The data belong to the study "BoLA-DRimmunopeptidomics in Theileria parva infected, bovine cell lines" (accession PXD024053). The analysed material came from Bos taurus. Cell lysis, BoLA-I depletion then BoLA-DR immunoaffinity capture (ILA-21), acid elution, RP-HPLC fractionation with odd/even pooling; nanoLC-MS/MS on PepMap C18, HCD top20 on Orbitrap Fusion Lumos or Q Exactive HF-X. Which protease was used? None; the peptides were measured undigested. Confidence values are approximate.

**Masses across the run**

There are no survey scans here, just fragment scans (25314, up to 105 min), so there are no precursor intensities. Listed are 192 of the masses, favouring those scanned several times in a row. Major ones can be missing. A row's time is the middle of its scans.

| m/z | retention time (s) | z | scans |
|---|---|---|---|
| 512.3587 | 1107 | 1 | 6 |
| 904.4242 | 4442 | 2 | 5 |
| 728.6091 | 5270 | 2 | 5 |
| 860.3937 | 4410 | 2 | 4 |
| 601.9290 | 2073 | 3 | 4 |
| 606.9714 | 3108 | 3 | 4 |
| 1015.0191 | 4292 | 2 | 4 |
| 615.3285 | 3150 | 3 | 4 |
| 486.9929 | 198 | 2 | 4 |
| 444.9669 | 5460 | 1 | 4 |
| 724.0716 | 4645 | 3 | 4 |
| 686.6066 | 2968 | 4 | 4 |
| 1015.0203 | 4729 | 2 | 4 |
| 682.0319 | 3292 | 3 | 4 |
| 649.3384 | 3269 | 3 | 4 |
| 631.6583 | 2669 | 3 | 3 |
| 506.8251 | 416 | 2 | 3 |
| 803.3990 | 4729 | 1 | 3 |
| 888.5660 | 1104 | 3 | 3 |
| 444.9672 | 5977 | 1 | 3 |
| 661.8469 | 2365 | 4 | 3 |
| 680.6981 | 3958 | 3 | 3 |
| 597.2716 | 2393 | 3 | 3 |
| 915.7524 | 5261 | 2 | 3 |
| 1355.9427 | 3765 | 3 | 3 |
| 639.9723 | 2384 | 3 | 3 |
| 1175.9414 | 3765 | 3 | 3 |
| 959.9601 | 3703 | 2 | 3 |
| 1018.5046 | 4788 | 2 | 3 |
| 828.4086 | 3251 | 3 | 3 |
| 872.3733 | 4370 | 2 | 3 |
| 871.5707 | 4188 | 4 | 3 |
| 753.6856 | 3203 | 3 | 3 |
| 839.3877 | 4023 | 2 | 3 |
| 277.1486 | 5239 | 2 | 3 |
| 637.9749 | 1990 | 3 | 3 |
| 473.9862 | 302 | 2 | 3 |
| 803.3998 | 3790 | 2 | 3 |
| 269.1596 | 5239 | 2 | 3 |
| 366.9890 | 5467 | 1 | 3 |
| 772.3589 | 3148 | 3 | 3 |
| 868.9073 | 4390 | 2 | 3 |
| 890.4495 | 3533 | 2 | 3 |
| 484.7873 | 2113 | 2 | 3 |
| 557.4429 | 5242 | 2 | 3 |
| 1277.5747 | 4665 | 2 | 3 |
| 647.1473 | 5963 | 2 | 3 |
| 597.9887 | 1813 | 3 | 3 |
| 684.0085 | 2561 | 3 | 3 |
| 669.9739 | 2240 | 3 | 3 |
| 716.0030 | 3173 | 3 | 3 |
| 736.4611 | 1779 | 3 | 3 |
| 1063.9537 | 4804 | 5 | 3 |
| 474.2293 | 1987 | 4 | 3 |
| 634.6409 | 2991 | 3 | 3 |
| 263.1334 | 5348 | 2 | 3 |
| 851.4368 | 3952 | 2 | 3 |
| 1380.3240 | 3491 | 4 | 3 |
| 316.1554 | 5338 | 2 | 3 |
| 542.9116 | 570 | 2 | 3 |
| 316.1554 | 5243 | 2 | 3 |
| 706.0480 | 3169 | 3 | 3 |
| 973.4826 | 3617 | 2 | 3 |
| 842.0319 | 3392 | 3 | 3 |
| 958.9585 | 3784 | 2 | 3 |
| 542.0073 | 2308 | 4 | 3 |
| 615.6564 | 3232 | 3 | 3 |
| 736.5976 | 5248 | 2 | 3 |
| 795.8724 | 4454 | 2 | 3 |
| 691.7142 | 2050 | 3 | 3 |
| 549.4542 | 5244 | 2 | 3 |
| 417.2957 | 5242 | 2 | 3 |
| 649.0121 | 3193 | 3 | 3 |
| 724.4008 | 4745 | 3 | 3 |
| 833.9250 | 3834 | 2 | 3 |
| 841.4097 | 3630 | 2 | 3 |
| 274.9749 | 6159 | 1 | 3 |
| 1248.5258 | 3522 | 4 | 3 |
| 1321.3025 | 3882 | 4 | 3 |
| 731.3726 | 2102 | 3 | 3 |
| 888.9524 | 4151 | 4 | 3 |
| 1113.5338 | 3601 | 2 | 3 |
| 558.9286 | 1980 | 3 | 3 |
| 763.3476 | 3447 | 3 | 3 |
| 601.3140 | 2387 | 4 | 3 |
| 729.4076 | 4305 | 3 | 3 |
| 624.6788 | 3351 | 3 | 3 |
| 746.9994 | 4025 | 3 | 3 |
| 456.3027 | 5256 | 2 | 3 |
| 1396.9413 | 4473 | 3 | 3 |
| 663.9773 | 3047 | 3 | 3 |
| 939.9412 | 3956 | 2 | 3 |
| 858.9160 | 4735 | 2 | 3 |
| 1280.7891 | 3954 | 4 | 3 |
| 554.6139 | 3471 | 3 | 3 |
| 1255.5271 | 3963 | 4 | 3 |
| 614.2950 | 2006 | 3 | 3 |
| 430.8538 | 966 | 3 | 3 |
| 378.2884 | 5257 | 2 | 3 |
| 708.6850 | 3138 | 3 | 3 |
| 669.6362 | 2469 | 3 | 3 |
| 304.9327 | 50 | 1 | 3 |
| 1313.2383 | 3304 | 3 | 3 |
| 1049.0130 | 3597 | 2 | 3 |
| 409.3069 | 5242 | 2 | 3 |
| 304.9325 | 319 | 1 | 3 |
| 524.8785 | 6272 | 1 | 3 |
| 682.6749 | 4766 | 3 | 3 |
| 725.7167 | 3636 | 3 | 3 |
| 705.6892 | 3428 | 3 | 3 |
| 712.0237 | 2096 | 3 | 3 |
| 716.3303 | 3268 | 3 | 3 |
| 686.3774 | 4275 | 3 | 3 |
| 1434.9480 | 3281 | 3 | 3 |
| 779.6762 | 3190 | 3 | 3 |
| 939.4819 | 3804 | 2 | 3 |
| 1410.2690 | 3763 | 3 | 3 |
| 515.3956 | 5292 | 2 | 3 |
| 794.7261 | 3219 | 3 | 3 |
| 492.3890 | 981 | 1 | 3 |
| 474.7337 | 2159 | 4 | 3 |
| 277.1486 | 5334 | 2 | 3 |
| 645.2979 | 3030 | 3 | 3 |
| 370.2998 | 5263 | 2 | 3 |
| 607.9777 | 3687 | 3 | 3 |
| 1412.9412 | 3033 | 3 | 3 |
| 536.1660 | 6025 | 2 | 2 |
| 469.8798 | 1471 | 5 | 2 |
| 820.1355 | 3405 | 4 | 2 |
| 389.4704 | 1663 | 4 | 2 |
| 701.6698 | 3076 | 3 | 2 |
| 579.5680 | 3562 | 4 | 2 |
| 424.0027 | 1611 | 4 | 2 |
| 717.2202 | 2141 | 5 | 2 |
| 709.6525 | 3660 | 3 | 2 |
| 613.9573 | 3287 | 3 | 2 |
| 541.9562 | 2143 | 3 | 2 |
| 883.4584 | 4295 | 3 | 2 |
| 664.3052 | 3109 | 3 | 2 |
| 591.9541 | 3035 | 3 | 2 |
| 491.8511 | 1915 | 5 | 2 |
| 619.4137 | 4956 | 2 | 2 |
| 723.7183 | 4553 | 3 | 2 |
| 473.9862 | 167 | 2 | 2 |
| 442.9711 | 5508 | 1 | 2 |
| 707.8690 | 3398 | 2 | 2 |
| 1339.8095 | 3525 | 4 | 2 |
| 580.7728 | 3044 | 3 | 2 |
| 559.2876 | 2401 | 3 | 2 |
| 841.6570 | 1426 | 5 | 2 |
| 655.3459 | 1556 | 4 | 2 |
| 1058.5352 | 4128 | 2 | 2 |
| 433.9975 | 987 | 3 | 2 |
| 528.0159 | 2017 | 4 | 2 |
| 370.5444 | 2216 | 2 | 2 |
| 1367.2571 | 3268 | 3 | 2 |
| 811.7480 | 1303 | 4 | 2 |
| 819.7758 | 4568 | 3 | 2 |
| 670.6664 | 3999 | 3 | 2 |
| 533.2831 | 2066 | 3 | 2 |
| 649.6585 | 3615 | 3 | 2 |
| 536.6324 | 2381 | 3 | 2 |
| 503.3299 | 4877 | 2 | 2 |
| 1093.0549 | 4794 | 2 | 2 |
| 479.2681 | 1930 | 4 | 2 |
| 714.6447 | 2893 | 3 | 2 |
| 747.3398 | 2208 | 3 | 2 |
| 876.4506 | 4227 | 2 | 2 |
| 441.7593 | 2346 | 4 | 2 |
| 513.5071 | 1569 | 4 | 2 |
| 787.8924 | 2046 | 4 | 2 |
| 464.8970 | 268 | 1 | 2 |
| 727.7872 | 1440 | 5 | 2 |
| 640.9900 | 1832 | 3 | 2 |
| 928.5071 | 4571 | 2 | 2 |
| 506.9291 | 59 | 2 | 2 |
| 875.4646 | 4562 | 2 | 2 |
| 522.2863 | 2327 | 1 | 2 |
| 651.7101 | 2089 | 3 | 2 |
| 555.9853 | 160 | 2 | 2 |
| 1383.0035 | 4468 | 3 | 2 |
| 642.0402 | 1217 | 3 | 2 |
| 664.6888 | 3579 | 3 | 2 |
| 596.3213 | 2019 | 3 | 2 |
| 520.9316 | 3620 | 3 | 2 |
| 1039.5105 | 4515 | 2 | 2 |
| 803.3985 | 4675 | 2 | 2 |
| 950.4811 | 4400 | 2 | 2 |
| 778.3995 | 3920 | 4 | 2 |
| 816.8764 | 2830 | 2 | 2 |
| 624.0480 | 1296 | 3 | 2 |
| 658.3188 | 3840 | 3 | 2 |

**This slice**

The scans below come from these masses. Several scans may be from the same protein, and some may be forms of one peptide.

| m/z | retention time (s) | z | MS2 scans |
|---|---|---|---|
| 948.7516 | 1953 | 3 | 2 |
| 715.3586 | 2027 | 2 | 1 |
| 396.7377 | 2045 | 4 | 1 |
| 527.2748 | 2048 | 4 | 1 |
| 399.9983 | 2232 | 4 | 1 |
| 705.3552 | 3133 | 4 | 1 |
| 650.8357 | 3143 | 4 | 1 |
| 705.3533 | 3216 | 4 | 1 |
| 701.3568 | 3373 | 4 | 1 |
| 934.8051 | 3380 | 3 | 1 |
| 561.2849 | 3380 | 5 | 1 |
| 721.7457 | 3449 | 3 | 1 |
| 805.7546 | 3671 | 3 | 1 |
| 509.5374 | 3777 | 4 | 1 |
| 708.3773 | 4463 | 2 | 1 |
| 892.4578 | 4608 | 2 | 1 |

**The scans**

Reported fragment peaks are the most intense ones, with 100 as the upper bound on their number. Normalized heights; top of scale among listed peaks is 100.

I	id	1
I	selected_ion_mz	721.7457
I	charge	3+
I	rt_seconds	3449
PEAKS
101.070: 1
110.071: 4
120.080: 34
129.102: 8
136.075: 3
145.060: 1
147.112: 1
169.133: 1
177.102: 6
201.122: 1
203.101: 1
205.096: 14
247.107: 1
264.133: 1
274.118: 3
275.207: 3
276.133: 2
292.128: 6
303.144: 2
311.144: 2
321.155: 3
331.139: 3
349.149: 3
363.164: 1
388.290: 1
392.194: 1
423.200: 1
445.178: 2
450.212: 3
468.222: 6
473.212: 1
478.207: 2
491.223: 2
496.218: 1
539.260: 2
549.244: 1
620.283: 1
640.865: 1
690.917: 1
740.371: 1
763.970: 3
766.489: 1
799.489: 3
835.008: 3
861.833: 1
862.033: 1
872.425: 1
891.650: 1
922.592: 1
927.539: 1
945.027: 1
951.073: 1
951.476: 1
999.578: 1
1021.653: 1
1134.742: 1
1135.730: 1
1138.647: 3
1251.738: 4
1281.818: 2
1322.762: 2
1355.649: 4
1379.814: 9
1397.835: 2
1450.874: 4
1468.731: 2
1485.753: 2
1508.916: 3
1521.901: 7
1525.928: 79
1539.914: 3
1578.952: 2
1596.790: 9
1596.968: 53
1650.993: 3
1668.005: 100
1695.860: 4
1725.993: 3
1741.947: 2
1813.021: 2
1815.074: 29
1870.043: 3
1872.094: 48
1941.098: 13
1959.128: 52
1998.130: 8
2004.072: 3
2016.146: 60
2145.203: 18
Hits:
- FGSGFAAPFFIVRHQLLKK [confident, 99%]
Protein: Cytochrome c oxidase subunit 7C, mitochondrial (COX7C, P00430)
Peak annotations:
- 101.070: Imm-Q
- 110.071: Imm-H
- 120.080: Imm-F
- 129.102: y1-H2O
- 145.060: int GS
- 147.112: y1
- 177.102: a2
- 205.096: b2
- 264.133: a3
- 274.118: b3-H2O
- 275.207: y2
- 276.133: int GFA
- 292.128: b3
- 321.155: a4
- 331.139: b4-H2O
- 349.149: b4
- 363.164: int SGFA
- 388.290: y3
- 392.194: int PFF
- 468.222: a5
- 478.207: b5-H2O
- 496.218: b5
- 549.244: b6-H2O
- 620.283: b7-H2O
- 766.489: y6
- 922.592: y7
- 999.578: y18-H2O²⁺
- 1021.653: y8
- 1134.742: y9
- 1281.818: y10
- 1508.916: y12-NH3
- 1525.928: y12
- 1596.968: y13
- 1668.005: y14
- 1815.074: y15
- 1872.094: y16
- 1959.128: y17
- 1998.130: y18-H2O
- 2016.146: y18

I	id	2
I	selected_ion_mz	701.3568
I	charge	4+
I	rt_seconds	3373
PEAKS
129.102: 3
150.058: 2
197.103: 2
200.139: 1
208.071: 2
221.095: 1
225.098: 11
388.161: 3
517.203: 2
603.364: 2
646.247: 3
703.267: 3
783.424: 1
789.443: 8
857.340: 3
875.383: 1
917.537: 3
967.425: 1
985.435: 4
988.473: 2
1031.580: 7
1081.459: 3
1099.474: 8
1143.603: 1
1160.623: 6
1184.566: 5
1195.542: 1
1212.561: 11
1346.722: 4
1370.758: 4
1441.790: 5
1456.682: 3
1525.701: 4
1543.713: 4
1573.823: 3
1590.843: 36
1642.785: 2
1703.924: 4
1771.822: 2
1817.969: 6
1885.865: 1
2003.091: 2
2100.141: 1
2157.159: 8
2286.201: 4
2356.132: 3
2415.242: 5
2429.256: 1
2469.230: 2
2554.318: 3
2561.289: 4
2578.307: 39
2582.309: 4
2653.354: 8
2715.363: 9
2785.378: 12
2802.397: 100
Hits:
- SHYEEGPGKNIPFSVENKWRLLAM [confident, 99%]
Protein: Cytochrome c oxidase subunit 7C, mitochondrial (COX7C, P00430)
Peak annotations:
- 150.058: y1
- 197.103: a2
- 221.095: y2
- 225.098: b2
- 388.161: b3
- 517.203: b4
- 603.364: y5
- 646.247: b5
- 703.267: b6
- 789.443: y6
- 857.340: b8
- 917.537: y7
- 967.425: b9-H2O
- 985.435: b9
- 1031.580: y8
- 1081.459: b10-H2O
- 1099.474: b10
- 1143.603: y20²⁺
- 1160.623: y9
- 1184.566: a11
- 1195.542: b11-NH3
- 1212.561: b11
- 1346.722: y11
- 1456.682: b13
- 1525.701: b14-H2O
- 1543.713: b14
- 1573.823: y13-NH3
- 1590.843: y13
- 1642.785: b15
- 1703.924: y14
- 1771.822: b16
- 1817.969: y15
- 1885.865: b17
- 2003.091: y17
- 2100.141: y18
- 2157.159: y19
- 2286.201: y20
- 2356.132: b20
- 2415.242: y21
- 2469.230: b21
- 2554.318: a22
- 2561.289: y22-NH3
- 2578.307: y22
- 2582.309: b22
- 2653.354: b23
- 2715.363: y23
- 2802.397: precursor

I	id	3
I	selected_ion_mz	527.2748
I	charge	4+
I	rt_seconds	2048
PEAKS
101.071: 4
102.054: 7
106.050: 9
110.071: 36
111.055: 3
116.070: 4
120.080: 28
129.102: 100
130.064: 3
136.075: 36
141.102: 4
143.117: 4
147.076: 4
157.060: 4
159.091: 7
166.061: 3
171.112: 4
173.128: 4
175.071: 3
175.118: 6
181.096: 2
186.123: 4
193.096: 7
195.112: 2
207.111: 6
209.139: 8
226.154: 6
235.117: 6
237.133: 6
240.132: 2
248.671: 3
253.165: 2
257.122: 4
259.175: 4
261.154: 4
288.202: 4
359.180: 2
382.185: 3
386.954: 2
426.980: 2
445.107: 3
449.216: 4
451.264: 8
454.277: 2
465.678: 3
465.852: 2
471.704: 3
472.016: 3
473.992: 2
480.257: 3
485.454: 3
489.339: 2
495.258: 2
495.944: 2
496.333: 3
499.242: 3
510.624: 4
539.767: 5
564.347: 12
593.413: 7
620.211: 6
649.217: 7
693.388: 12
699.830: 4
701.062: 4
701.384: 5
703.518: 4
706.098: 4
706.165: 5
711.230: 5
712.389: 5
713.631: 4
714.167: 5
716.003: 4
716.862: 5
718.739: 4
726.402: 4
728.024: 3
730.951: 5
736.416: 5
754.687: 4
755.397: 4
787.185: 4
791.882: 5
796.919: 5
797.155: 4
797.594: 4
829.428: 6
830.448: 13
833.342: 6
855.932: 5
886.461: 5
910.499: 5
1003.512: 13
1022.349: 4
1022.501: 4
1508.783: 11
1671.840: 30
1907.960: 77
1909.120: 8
Hits:
- TPHVYWAQRHHELYLR [confident, 99%]
Protein: Very-long-chain (3R)-3-hydroxyacyl-CoA dehydratase 3 (HACD3, A7YY55)
Peak annotations:
- 101.071: Imm-Q
- 102.054: Imm-E
- 110.071: Imm-H
- 136.075: Imm-Y
- 159.091: Imm-W
- 171.112: a2
- 175.118: y1
- 181.096: b2-H2O
- 288.202: y2
- 449.216: int VYW
- 451.264: y3
- 564.347: y4
- 693.388: y5
- 830.448: y6
- 1508.783: y11
- 1671.840: y12
- 1907.960: y14

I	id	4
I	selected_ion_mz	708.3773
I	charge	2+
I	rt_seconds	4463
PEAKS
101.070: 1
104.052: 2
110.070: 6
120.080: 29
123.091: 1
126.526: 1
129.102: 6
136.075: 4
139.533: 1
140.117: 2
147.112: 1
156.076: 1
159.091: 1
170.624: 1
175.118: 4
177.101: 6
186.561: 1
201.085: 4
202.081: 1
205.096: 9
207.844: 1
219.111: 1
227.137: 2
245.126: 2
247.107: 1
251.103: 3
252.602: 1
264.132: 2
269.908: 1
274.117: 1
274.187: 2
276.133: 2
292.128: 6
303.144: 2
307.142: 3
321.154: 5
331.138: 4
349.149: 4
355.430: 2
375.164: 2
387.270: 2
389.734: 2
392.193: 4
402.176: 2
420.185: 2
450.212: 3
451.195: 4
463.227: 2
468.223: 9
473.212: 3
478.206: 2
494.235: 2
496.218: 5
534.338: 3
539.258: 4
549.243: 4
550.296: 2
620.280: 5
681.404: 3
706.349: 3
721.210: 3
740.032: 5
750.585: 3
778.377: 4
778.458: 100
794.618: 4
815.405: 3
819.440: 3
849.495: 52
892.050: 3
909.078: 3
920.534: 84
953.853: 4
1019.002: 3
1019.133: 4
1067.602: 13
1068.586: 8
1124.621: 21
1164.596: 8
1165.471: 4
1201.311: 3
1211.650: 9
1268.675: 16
Relative to scan 1, the neutral mass is about 747.48 Da lighter. Shared peaks include scan 1's b2, b3, b4 and b5. Shifted by that mass: that scan's y7 to 175.118 (y1 here), y9 to 387.270 (y3 here), y10 to 534.338 (y4 here), y12 to 778.458 (y6 here), y13 to 849.495 (y7 here).
Hits:
- FGSGFAAPFFIVR [confident, 99%]
Protein: Cytochrome c oxidase subunit 7C, mitochondrial (COX7C, P00430)
Peak annotations:
- 120.080: Imm-F
- 175.118: y1
- 177.101: a2
- 202.081: int GSG
- 205.096: b2
- 219.111: int FA
- 245.126: int PF
- 264.132: a3
- 274.117: b3-H2O
- 274.187: y2
- 276.133: int GFA
- 292.128: b3
- 321.154: a4
- 331.138: b4-H2O
- 349.149: b4
- 387.270: y3
- 389.734: y6²⁺
- 392.193: int PFF
- 468.223: a5
- 478.206: b5-H2O
- 496.218: b5
- 534.338: y4
- 549.243: b6-H2O
- 620.280: b7-H2O
- 681.404: y5
- 778.458: y6
- 849.495: y7
- 920.534: y8
- 1067.602: y9
- 1124.621: y10
- 1211.650: y11
- 1268.675: y12

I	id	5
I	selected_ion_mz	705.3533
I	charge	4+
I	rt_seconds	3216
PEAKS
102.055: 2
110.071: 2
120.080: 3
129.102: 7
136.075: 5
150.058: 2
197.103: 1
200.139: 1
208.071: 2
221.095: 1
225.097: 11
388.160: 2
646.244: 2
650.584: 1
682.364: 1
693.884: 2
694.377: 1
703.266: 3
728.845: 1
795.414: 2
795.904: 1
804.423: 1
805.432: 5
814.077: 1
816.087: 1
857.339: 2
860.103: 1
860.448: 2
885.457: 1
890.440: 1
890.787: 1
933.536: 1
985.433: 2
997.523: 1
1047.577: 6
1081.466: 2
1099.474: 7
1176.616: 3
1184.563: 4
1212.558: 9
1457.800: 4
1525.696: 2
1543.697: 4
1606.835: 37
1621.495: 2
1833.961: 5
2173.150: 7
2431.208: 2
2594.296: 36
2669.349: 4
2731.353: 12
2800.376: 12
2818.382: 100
Compared with scan 2, the neutral mass is about 15.99 Da heavier. The peaks in common include that scan's b5, b6, b8, b9, b10, b11, y1 and y2. Moved by the same mass: scan 2's b23 to 2669.349, y6 to 805.432, y7 to 933.536, y8 to 1047.577, y9 to 1176.616.
Hits:
- SHYEEGPGKNIPFSVENKW(ox)RLLAM [probable, 90%]
- SHYEEGPGKNIPFSVENKWRLLAM(ox) [unlikely, 10%]
These differ only in where the modification sits.
Protein: Cytochrome c oxidase subunit 7C, mitochondrial (COX7C, P00430)
Peak annotations (best match):
- 102.055: Imm-E
- 110.071: Imm-H
- 120.080: Imm-F
- 136.075: Imm-Y
- 150.058: y1
- 197.103: a2
- 221.095: y2
- 225.097: b2
- 388.160: b3
- 646.244: b5
- 703.266: b6
- 728.845: b13²⁺
- 795.414: y13-NH3²⁺
- 805.432: y6
- 857.339: b8
- 933.536: y7
- 985.433: b9
- 1047.577: y8
- 1081.466: b10-H2O
- 1099.474: b10
- 1176.616: y9
- 1184.563: a11
- 1212.558: b11
- 1525.696: b14-H2O
- 1606.835: y13
- 1833.961: y15
- 2173.150: y19
- 2594.296: y22
- 2669.349: b23
- 2731.353: y23
- 2818.382: precursor

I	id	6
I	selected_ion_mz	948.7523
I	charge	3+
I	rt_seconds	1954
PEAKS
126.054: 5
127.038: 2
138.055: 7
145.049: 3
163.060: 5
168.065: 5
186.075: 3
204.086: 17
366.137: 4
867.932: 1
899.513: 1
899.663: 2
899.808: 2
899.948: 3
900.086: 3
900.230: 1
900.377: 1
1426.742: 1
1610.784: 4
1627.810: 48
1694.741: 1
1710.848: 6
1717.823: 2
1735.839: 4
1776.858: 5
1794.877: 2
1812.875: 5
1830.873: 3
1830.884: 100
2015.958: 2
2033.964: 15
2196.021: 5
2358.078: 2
Hits: unknown

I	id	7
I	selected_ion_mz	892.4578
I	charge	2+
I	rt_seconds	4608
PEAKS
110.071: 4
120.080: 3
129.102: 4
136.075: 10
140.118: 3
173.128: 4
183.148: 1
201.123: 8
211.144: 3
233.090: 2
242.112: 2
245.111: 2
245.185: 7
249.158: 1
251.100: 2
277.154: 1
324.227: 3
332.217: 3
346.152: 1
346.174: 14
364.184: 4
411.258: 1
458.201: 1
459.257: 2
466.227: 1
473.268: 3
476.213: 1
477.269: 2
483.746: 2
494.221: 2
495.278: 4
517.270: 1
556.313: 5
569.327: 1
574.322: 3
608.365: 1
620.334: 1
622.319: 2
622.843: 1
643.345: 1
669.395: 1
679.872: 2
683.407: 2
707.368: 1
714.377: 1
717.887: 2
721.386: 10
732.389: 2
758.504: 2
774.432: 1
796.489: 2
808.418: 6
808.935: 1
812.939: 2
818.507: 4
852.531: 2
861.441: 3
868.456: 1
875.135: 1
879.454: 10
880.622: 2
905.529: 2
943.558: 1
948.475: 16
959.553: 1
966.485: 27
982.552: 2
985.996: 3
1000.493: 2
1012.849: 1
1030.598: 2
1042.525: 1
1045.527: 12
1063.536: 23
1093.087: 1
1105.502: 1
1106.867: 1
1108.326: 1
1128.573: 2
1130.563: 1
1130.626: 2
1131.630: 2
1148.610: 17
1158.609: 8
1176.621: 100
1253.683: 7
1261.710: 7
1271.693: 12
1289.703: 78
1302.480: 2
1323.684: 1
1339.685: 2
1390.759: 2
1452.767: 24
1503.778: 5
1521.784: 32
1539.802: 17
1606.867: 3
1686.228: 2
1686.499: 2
Hits: no confident match

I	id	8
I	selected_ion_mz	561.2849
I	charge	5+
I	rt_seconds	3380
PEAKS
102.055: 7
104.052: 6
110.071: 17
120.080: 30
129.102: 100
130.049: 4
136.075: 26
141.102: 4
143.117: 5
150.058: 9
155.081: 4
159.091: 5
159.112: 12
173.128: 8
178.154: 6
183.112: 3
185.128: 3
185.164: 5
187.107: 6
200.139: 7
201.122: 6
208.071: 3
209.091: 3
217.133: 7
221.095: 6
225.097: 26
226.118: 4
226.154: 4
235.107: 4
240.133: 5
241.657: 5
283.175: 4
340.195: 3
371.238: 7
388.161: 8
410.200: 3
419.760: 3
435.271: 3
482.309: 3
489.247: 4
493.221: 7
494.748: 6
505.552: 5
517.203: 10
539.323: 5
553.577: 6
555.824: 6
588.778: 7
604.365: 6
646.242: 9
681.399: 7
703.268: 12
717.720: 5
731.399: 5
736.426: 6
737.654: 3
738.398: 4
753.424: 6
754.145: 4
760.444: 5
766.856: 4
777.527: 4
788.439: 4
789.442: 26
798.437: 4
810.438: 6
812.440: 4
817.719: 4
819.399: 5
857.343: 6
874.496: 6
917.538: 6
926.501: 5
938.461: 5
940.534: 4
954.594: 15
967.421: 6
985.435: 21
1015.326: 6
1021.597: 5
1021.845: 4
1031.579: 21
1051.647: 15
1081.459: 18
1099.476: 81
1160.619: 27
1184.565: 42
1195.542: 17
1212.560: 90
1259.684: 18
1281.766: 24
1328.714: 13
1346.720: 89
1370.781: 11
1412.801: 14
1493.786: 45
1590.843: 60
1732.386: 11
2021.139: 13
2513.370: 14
The same neutral mass as scan 2, at another charge and at about the same time. Recurring here: scan 2's y1, y2, y6, y7, y8, y9, y11 and y13.
Hits:
- SHYEEGPGKNIPFSVENKWRLLAM [confident, 99%]
Protein: Cytochrome c oxidase subunit 7C, mitochondrial (COX7C, P00430)
Peak annotations:
- 102.055: Imm-E
- 104.052: Imm-M
- 110.071: Imm-H
- 120.080: Imm-F
- 136.075: Imm-Y
- 150.058: y1
- 155.081: int GP
- 159.091: Imm-W
- 159.112: int SV-CO
- 185.128: int LA
- 187.107: int SV
- 221.095: y2
- 225.097: b2
- 235.107: int FS
- 283.175: int PGK
- 340.195: int GPGK
- 388.161: b3
- 493.221: b9²⁺
- 517.203: b4
- 646.242: b5
- 703.268: b6
- 738.398: y12-H2O²⁺
- 789.442: y6
- 857.343: b8
- 917.538: y7
- 967.421: b9-H2O
- 985.435: b9
- 1031.579: y8
- 1081.459: b10-H2O
- 1099.476: b10
- 1160.619: y9
- 1184.565: a11
- 1195.542: b11-NH3
- 1212.560: b11
- 1259.684: y10
- 1328.714: y11-H2O
- 1346.720: y11
- 1493.786: y12
- 1590.843: y13

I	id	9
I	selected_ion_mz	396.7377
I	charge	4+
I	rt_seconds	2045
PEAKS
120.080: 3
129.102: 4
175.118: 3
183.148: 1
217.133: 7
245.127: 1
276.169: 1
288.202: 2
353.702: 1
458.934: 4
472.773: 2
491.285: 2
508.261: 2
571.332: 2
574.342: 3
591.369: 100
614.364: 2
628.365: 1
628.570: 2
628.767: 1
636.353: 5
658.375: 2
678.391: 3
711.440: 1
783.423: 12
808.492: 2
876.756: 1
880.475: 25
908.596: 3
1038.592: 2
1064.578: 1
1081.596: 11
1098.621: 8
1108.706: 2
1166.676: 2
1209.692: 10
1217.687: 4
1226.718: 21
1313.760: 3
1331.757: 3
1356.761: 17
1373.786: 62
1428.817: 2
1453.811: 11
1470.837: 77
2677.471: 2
Hits:
- LPFKHVRDFRLR [confident, 99%]
Protein: Unc-93 homolog B1, TLR signaling regulator (UNC93B1, E1BBH4)
Peak annotations:
- 120.080: Imm-F
- 175.118: y1
- 183.148: a2
- 217.133: int PF-CO
- 245.127: int PF
- 276.169: int FK
- 288.202: y2
- 353.702: y5²⁺
- 472.773: y7-NH3²⁺
- 508.261: int HVRD
- 574.342: y4-NH3
- 591.369: y4
- 678.391: y10-H2O²⁺
- 1081.596: y8-NH3
- 1098.621: y8
- 1209.692: y9-NH3
- 1226.718: y9
- 1356.761: y10-NH3
- 1373.786: y10
- 1453.811: y11-NH3
- 1470.837: y11

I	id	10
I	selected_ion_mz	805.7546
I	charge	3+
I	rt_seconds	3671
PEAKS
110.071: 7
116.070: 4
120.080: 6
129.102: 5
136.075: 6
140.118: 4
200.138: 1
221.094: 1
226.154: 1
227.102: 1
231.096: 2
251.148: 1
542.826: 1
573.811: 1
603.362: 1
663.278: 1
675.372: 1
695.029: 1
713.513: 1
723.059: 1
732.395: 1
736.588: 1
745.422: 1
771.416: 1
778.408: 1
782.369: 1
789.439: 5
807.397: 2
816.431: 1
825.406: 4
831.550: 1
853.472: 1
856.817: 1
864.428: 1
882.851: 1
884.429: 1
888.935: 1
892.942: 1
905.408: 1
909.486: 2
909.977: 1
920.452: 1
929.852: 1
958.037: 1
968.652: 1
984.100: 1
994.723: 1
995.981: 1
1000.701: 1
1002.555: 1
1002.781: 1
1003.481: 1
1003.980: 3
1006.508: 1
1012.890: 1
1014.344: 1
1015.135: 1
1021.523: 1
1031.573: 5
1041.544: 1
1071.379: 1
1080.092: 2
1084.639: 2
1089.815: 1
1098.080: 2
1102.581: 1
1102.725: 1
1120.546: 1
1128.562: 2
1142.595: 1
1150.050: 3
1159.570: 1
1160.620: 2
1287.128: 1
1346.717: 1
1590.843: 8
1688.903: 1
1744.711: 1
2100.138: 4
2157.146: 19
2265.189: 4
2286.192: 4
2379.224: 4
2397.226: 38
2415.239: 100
Compared with scan 8, this peptide measures about 387.15 Da lighter. Recurring here: that scan's y2, y6, y8, y9, y11 and y13. Shifted by that mass: that scan's b11 to 825.406 (b8 here).
Hits:
- EEGPGKNIPFSVENKWRLLAM [confident, 99%]
Protein: Cytochrome c oxidase subunit 7C, mitochondrial (COX7C, P00430)
Peak annotations:
- 120.080: Imm-F
- 221.094: y2
- 231.096: a2
- 603.362: y5
- 789.439: y6
- 807.397: b8-H2O
- 825.406: b8
- 909.486: y15²⁺
- 1031.573: y8
- 1041.544: b18²⁺
- 1098.080: b19²⁺
- 1160.620: y9
- 1346.717: y11
- 1590.843: y13
- 2100.138: y18
- 2157.146: y19
- 2286.192: y20
- 2415.239: precursor

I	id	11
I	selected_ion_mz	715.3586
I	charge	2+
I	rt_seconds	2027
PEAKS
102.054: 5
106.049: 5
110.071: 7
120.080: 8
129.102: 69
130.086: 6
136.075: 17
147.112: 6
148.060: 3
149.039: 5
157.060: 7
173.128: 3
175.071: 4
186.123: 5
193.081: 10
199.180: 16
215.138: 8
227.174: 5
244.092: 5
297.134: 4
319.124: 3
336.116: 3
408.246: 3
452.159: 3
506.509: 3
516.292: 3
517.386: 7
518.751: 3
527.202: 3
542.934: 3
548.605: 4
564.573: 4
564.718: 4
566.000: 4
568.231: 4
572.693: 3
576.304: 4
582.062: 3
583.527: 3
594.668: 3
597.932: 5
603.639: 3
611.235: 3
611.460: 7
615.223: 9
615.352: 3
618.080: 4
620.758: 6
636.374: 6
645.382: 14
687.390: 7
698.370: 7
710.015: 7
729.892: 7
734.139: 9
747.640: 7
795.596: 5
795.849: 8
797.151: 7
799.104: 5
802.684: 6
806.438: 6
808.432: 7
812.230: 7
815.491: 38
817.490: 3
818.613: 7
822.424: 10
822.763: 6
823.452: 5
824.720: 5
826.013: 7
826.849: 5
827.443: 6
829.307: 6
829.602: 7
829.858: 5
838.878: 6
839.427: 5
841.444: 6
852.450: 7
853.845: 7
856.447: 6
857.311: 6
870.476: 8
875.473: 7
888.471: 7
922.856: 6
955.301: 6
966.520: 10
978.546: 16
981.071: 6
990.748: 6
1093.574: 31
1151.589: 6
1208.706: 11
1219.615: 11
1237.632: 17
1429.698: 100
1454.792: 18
Hits:
- KRNFVAVYDGSSS [confident, 99%]
Protein: Neuropilin and tolloid-like protein 1 (NETO1, E1BGQ7)
Peak annotations:
- 106.049: y1
- 120.080: Imm-F
- 136.075: Imm-Y
- 175.071: y2-H2O
- 193.081: y2
- 319.124: y4-H2O
- 336.116: int YDG
- 408.246: b7²⁺
- 452.159: y5
- 615.223: y6
- 645.382: b5
- 815.491: b7
- 978.546: b8
- 1093.574: b9
- 1219.615: b11-H2O
- 1237.632: b11
- 1429.698: precursor

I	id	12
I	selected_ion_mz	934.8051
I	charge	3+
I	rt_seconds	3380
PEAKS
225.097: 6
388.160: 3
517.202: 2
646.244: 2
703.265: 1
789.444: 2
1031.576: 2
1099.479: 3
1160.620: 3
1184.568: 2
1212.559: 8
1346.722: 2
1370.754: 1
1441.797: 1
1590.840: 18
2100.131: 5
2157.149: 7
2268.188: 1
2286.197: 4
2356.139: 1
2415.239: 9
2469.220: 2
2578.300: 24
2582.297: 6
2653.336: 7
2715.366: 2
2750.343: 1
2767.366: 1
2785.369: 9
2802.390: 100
The same neutral mass as scan 2, in a different charge state and at about the same time. Shared peaks include that scan's y11, y13, y18, y19, y20, y21, y22 and y23.
Hits:
- SHYEEGPGKNIPFSVENKWRLLAM [confident, 99%]
Protein: Cytochrome c oxidase subunit 7C, mitochondrial (COX7C, P00430)
Peak annotations:
- 225.097: b2
- 388.160: b3
- 517.202: b4
- 646.244: b5
- 703.265: b6
- 789.444: y6
- 1031.576: y8
- 1099.479: b10
- 1160.620: y9
- 1184.568: a11
- 1212.559: b11
- 1346.722: y11
- 1590.840: y13
- 2100.131: y18
- 2157.149: y19
- 2268.188: y20-H2O
- 2286.197: y20
- 2356.139: b20
- 2415.239: y21
- 2469.220: b21
- 2578.300: y22
- 2582.297: b22
- 2653.336: b23
- 2715.366: y23
- 2802.390: precursor

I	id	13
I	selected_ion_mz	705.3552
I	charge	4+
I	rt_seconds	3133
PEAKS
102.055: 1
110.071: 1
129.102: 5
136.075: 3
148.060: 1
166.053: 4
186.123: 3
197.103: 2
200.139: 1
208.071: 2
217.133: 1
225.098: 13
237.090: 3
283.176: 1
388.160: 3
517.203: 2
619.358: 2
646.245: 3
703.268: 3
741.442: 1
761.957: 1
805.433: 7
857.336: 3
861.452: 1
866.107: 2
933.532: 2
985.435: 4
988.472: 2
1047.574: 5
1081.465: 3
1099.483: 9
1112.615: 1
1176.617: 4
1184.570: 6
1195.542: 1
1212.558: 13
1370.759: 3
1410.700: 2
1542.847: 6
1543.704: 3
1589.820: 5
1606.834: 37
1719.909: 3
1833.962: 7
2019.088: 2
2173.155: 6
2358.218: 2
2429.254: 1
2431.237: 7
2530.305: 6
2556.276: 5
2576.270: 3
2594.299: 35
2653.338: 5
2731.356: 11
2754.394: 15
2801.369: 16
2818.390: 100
The same precursor as scan 5. A modification may sit on another residue here, which would move the fragments between the two sites. Shared peaks include that scan's y7, y8, y9, y13, y15, y19, y22 and y23.
Hits:
- SHYEEGPGKNIPFSVENKWRLLAM(ox) [confident, 99%]
Protein: Cytochrome c oxidase subunit 7C, mitochondrial (COX7C, P00430)
Peak annotations:
- 102.055: Imm-E
- 110.071: Imm-H
- 136.075: Imm-Y
- 166.053: y1
- 186.123: int GK
- 197.103: a2
- 225.098: b2
- 237.090: y2
- 283.176: int PGK
- 388.160: b3
- 517.203: b4
- 619.358: y5
- 646.245: b5
- 703.268: b6
- 741.442: y6-CH4SO
- 805.433: y6
- 857.336: b8
- 933.532: y7
- 985.435: b9
- 1047.574: y8
- 1081.465: b10-H2O
- 1099.483: b10
- 1112.615: y9-CH4SO
- 1176.617: y9
- 1184.570: a11
- 1195.542: b11-NH3
- 1212.558: b11
- 1542.847: y13-CH4SO
- 1543.704: b14
- 1589.820: y13-NH3
- 1606.834: y13
- 1719.909: y14
- 1833.962: y15
- 2019.088: y17
- 2173.155: y19
- 2431.237: y21
- 2530.305: y22-CH4SO
- 2576.270: y22-H2O
- 2594.299: y22
- 2653.338: b23
- 2731.356: y23
- 2818.390: precursor

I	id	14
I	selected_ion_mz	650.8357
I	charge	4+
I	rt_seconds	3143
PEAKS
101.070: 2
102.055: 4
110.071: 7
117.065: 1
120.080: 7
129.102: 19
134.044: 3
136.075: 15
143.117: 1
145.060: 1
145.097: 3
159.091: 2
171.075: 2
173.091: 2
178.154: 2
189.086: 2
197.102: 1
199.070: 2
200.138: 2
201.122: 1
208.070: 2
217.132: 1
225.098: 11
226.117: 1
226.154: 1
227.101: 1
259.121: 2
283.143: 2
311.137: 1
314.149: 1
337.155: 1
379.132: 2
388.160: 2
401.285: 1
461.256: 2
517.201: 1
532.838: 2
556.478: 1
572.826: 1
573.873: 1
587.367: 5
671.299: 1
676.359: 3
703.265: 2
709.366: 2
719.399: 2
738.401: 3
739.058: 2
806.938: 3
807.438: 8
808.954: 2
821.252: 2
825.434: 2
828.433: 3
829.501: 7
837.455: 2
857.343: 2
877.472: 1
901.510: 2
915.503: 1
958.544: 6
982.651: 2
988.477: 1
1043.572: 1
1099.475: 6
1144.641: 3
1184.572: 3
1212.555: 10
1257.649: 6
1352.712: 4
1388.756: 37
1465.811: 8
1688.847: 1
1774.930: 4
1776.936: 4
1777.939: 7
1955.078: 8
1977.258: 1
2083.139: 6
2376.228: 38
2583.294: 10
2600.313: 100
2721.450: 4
Compared with scan 8, this peptide measures about 202.07 Da lighter. The peaks in common include scan 8's b2, b3, b4, b6, b8, b10 and b11. Shifted by that mass: that scan's y6 to 587.367 (y4 here), y8 to 829.501 (y6 here), y9 to 958.544 (y7 here), y11 to 1144.641 (y9 here), y13 to 1388.756 (y11 here).
Hits:
- SHYEEGPGKNIPFSVENKWRLL [confident, 99%]
Protein: Cytochrome c oxidase subunit 7C, mitochondrial (COX7C, P00430)
Peak annotations:
- 102.055: Imm-E
- 110.071: Imm-H
- 120.080: Imm-F
- 136.075: Imm-Y
- 159.091: Imm-W
- 197.102: a2
- 225.098: b2
- 388.160: b3
- 401.285: y3
- 517.201: b4
- 572.826: y9²⁺
- 587.367: y4
- 703.265: b6
- 829.501: y6
- 857.343: b8
- 958.544: y7
- 1099.475: b10
- 1144.641: y9
- 1184.572: a11
- 1212.555: b11
- 1388.756: y11
- 1955.078: y17
- 2376.228: y20
- 2600.313: precursor

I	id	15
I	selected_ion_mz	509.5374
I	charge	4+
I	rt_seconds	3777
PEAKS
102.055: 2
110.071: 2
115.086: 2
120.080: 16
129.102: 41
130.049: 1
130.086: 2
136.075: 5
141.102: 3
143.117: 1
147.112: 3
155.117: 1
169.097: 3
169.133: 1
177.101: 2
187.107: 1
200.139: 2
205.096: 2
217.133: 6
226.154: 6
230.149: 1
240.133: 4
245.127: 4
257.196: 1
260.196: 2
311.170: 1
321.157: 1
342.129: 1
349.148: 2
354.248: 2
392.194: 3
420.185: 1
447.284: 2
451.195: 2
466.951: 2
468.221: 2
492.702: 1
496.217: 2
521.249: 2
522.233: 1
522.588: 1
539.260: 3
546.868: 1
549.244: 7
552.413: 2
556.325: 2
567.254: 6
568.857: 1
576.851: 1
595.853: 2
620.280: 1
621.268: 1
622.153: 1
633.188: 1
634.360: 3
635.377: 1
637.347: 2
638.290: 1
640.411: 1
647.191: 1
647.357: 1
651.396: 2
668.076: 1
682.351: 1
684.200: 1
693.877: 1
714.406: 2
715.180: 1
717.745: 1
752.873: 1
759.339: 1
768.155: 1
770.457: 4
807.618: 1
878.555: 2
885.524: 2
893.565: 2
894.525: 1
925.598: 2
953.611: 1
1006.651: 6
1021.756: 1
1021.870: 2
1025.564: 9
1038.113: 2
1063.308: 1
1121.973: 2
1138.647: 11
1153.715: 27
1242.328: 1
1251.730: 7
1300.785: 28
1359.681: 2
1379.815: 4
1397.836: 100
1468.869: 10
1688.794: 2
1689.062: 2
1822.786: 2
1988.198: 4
Relative to scan 1, this peptide measures about 128.09 Da lighter. Recurring here: that scan's b2, b4, b5 and y1. Shifted by that mass: that scan's y3 to 260.196 (y2 here), y8 to 893.565 (y7 here), y9 to 1006.651 (y8 here), y10 to 1153.715 (y9 here), y12 to 1397.836 (y11 here).
Hits:
- FGSGFAAPFFIVRHQLLK [confident, 99%]
Protein: Cytochrome c oxidase subunit 7C, mitochondrial (COX7C, P00430)
Peak annotations:
- 110.071: Imm-H
- 120.080: Imm-F
- 129.102: y1-H2O
- 130.086: y1-NH3
- 141.102: int AP-CO
- 147.112: y1
- 169.097: int AP
- 177.101: a2
- 205.096: b2
- 217.133: int PF-CO
- 240.133: int AAP
- 245.127: int PF
- 260.196: y2
- 321.157: a4
- 349.148: b4
- 392.194: int PFF
- 447.284: y7²⁺
- 468.221: a5
- 496.217: b5
- 539.260: a6
- 549.244: b6-H2O
- 567.254: b6
- 620.280: b7-H2O
- 638.290: b7
- 770.457: y13²⁺
- 893.565: y7
- 1006.651: y8
- 1153.715: y9
- 1300.785: y10
- 1397.836: y11
- 1468.869: y12

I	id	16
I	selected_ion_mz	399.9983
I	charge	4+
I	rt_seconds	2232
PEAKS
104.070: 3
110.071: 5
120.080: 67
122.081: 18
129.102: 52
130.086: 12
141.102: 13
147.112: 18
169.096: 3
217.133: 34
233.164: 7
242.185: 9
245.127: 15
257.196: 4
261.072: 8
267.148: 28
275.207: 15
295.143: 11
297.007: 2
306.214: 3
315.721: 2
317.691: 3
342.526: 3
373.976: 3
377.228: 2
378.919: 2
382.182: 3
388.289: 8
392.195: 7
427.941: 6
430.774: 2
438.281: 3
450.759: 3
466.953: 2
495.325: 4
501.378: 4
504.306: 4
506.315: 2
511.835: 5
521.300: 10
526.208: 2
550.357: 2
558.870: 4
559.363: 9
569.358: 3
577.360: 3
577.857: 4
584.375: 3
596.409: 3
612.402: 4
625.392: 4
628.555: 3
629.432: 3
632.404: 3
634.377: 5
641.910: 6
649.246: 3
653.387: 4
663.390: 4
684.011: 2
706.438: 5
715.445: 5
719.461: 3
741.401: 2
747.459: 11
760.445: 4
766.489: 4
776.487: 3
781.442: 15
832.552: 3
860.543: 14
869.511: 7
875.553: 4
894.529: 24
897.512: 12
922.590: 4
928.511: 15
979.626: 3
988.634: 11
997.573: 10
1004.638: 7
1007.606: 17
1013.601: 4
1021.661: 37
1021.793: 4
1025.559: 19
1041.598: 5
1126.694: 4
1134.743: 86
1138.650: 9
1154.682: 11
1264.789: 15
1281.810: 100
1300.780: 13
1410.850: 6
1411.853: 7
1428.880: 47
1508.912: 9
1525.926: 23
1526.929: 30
Compared with scan 1, the neutral mass is about 566.25 Da lighter. The peaks in common include scan 1's y2, y3, y6, y7, y8, y9, y10 and y12.
Hits:
- APFFIVRHQLLKK [confident, 99%]
Protein: Cytochrome c oxidase subunit 7C, mitochondrial (COX7C, P00430)
Peak annotations:
- 110.071: Imm-H
- 120.080: Imm-F
- 129.102: y1-H2O
- 130.086: y1-NH3
- 141.102: a2
- 147.112: y1
- 169.096: b2
- 217.133: int PF-CO
- 242.185: int LK
- 245.127: int PF
- 257.196: y2-H2O
- 267.148: int FF-CO
- 275.207: y2
- 295.143: int FF
- 378.919: y9³⁺
- 388.289: y3
- 392.195: int PFF
- 427.941: y10³⁺
- 501.378: y4
- 506.315: int IVRH
- 559.363: y9-NH3²⁺
- 612.402: y5-NH3
- 629.432: y5
- 760.445: int PFFIVR
- 766.489: y6
- 922.590: y7
- 1004.638: y8-NH3
- 1021.661: y8
- 1134.743: y9
- 1264.789: y10-NH3
- 1281.810: y10
- 1411.853: y11-NH3
- 1428.880: y11
- 1508.912: y12-NH3
- 1525.926: y12
- 1526.929: y12 13C

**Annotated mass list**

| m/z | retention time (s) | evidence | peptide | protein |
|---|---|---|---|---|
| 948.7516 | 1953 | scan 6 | unassigned | - |
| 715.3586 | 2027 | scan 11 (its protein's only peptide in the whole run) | KRNFVAVYDGSSS | NETO1 (rests on one peptide) |
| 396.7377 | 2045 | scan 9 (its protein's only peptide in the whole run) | LPFKHVRDFRLR | UNC93B1 (rests on one peptide) |
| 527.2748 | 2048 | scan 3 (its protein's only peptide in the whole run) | TPHVYWAQRHHELYLR | HACD3 (rests on one peptide) |
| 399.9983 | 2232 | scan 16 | APFFIVRHQLLKK | COX7C |
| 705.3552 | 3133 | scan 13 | SHYEEGPGKNIPFSVENKWRLLAM(ox) | COX7C |
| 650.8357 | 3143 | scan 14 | SHYEEGPGKNIPFSVENKWRLL | COX7C |
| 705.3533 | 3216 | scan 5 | SHYEEGPGKNIPFSVENKW(ox)RLLAM (site uncertain) | COX7C |
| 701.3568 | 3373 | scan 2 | SHYEEGPGKNIPFSVENKWRLLAM | COX7C |
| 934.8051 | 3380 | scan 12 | SHYEEGPGKNIPFSVENKWRLLAM | COX7C |
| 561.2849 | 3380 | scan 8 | SHYEEGPGKNIPFSVENKWRLLAM | COX7C |
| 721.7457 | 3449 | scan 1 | FGSGFAAPFFIVRHQLLKK | COX7C |
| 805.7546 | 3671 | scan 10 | EEGPGKNIPFSVENKWRLLAM | COX7C |
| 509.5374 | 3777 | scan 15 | FGSGFAAPFFIVRHQLLK | COX7C |
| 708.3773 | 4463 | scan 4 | FGSGFAAPFFIVR | COX7C |
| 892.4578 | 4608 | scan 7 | unassigned | - |

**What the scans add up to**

- Scans 1, 2, 4, 5, 8, 10, 12, 13, 14, 15 and 16: 7 peptides of Cytochrome c oxidase subunit 7C, mitochondrial (COX7C, P00430). These scans cover residues 17-40 and 45-63 of its 63 residues.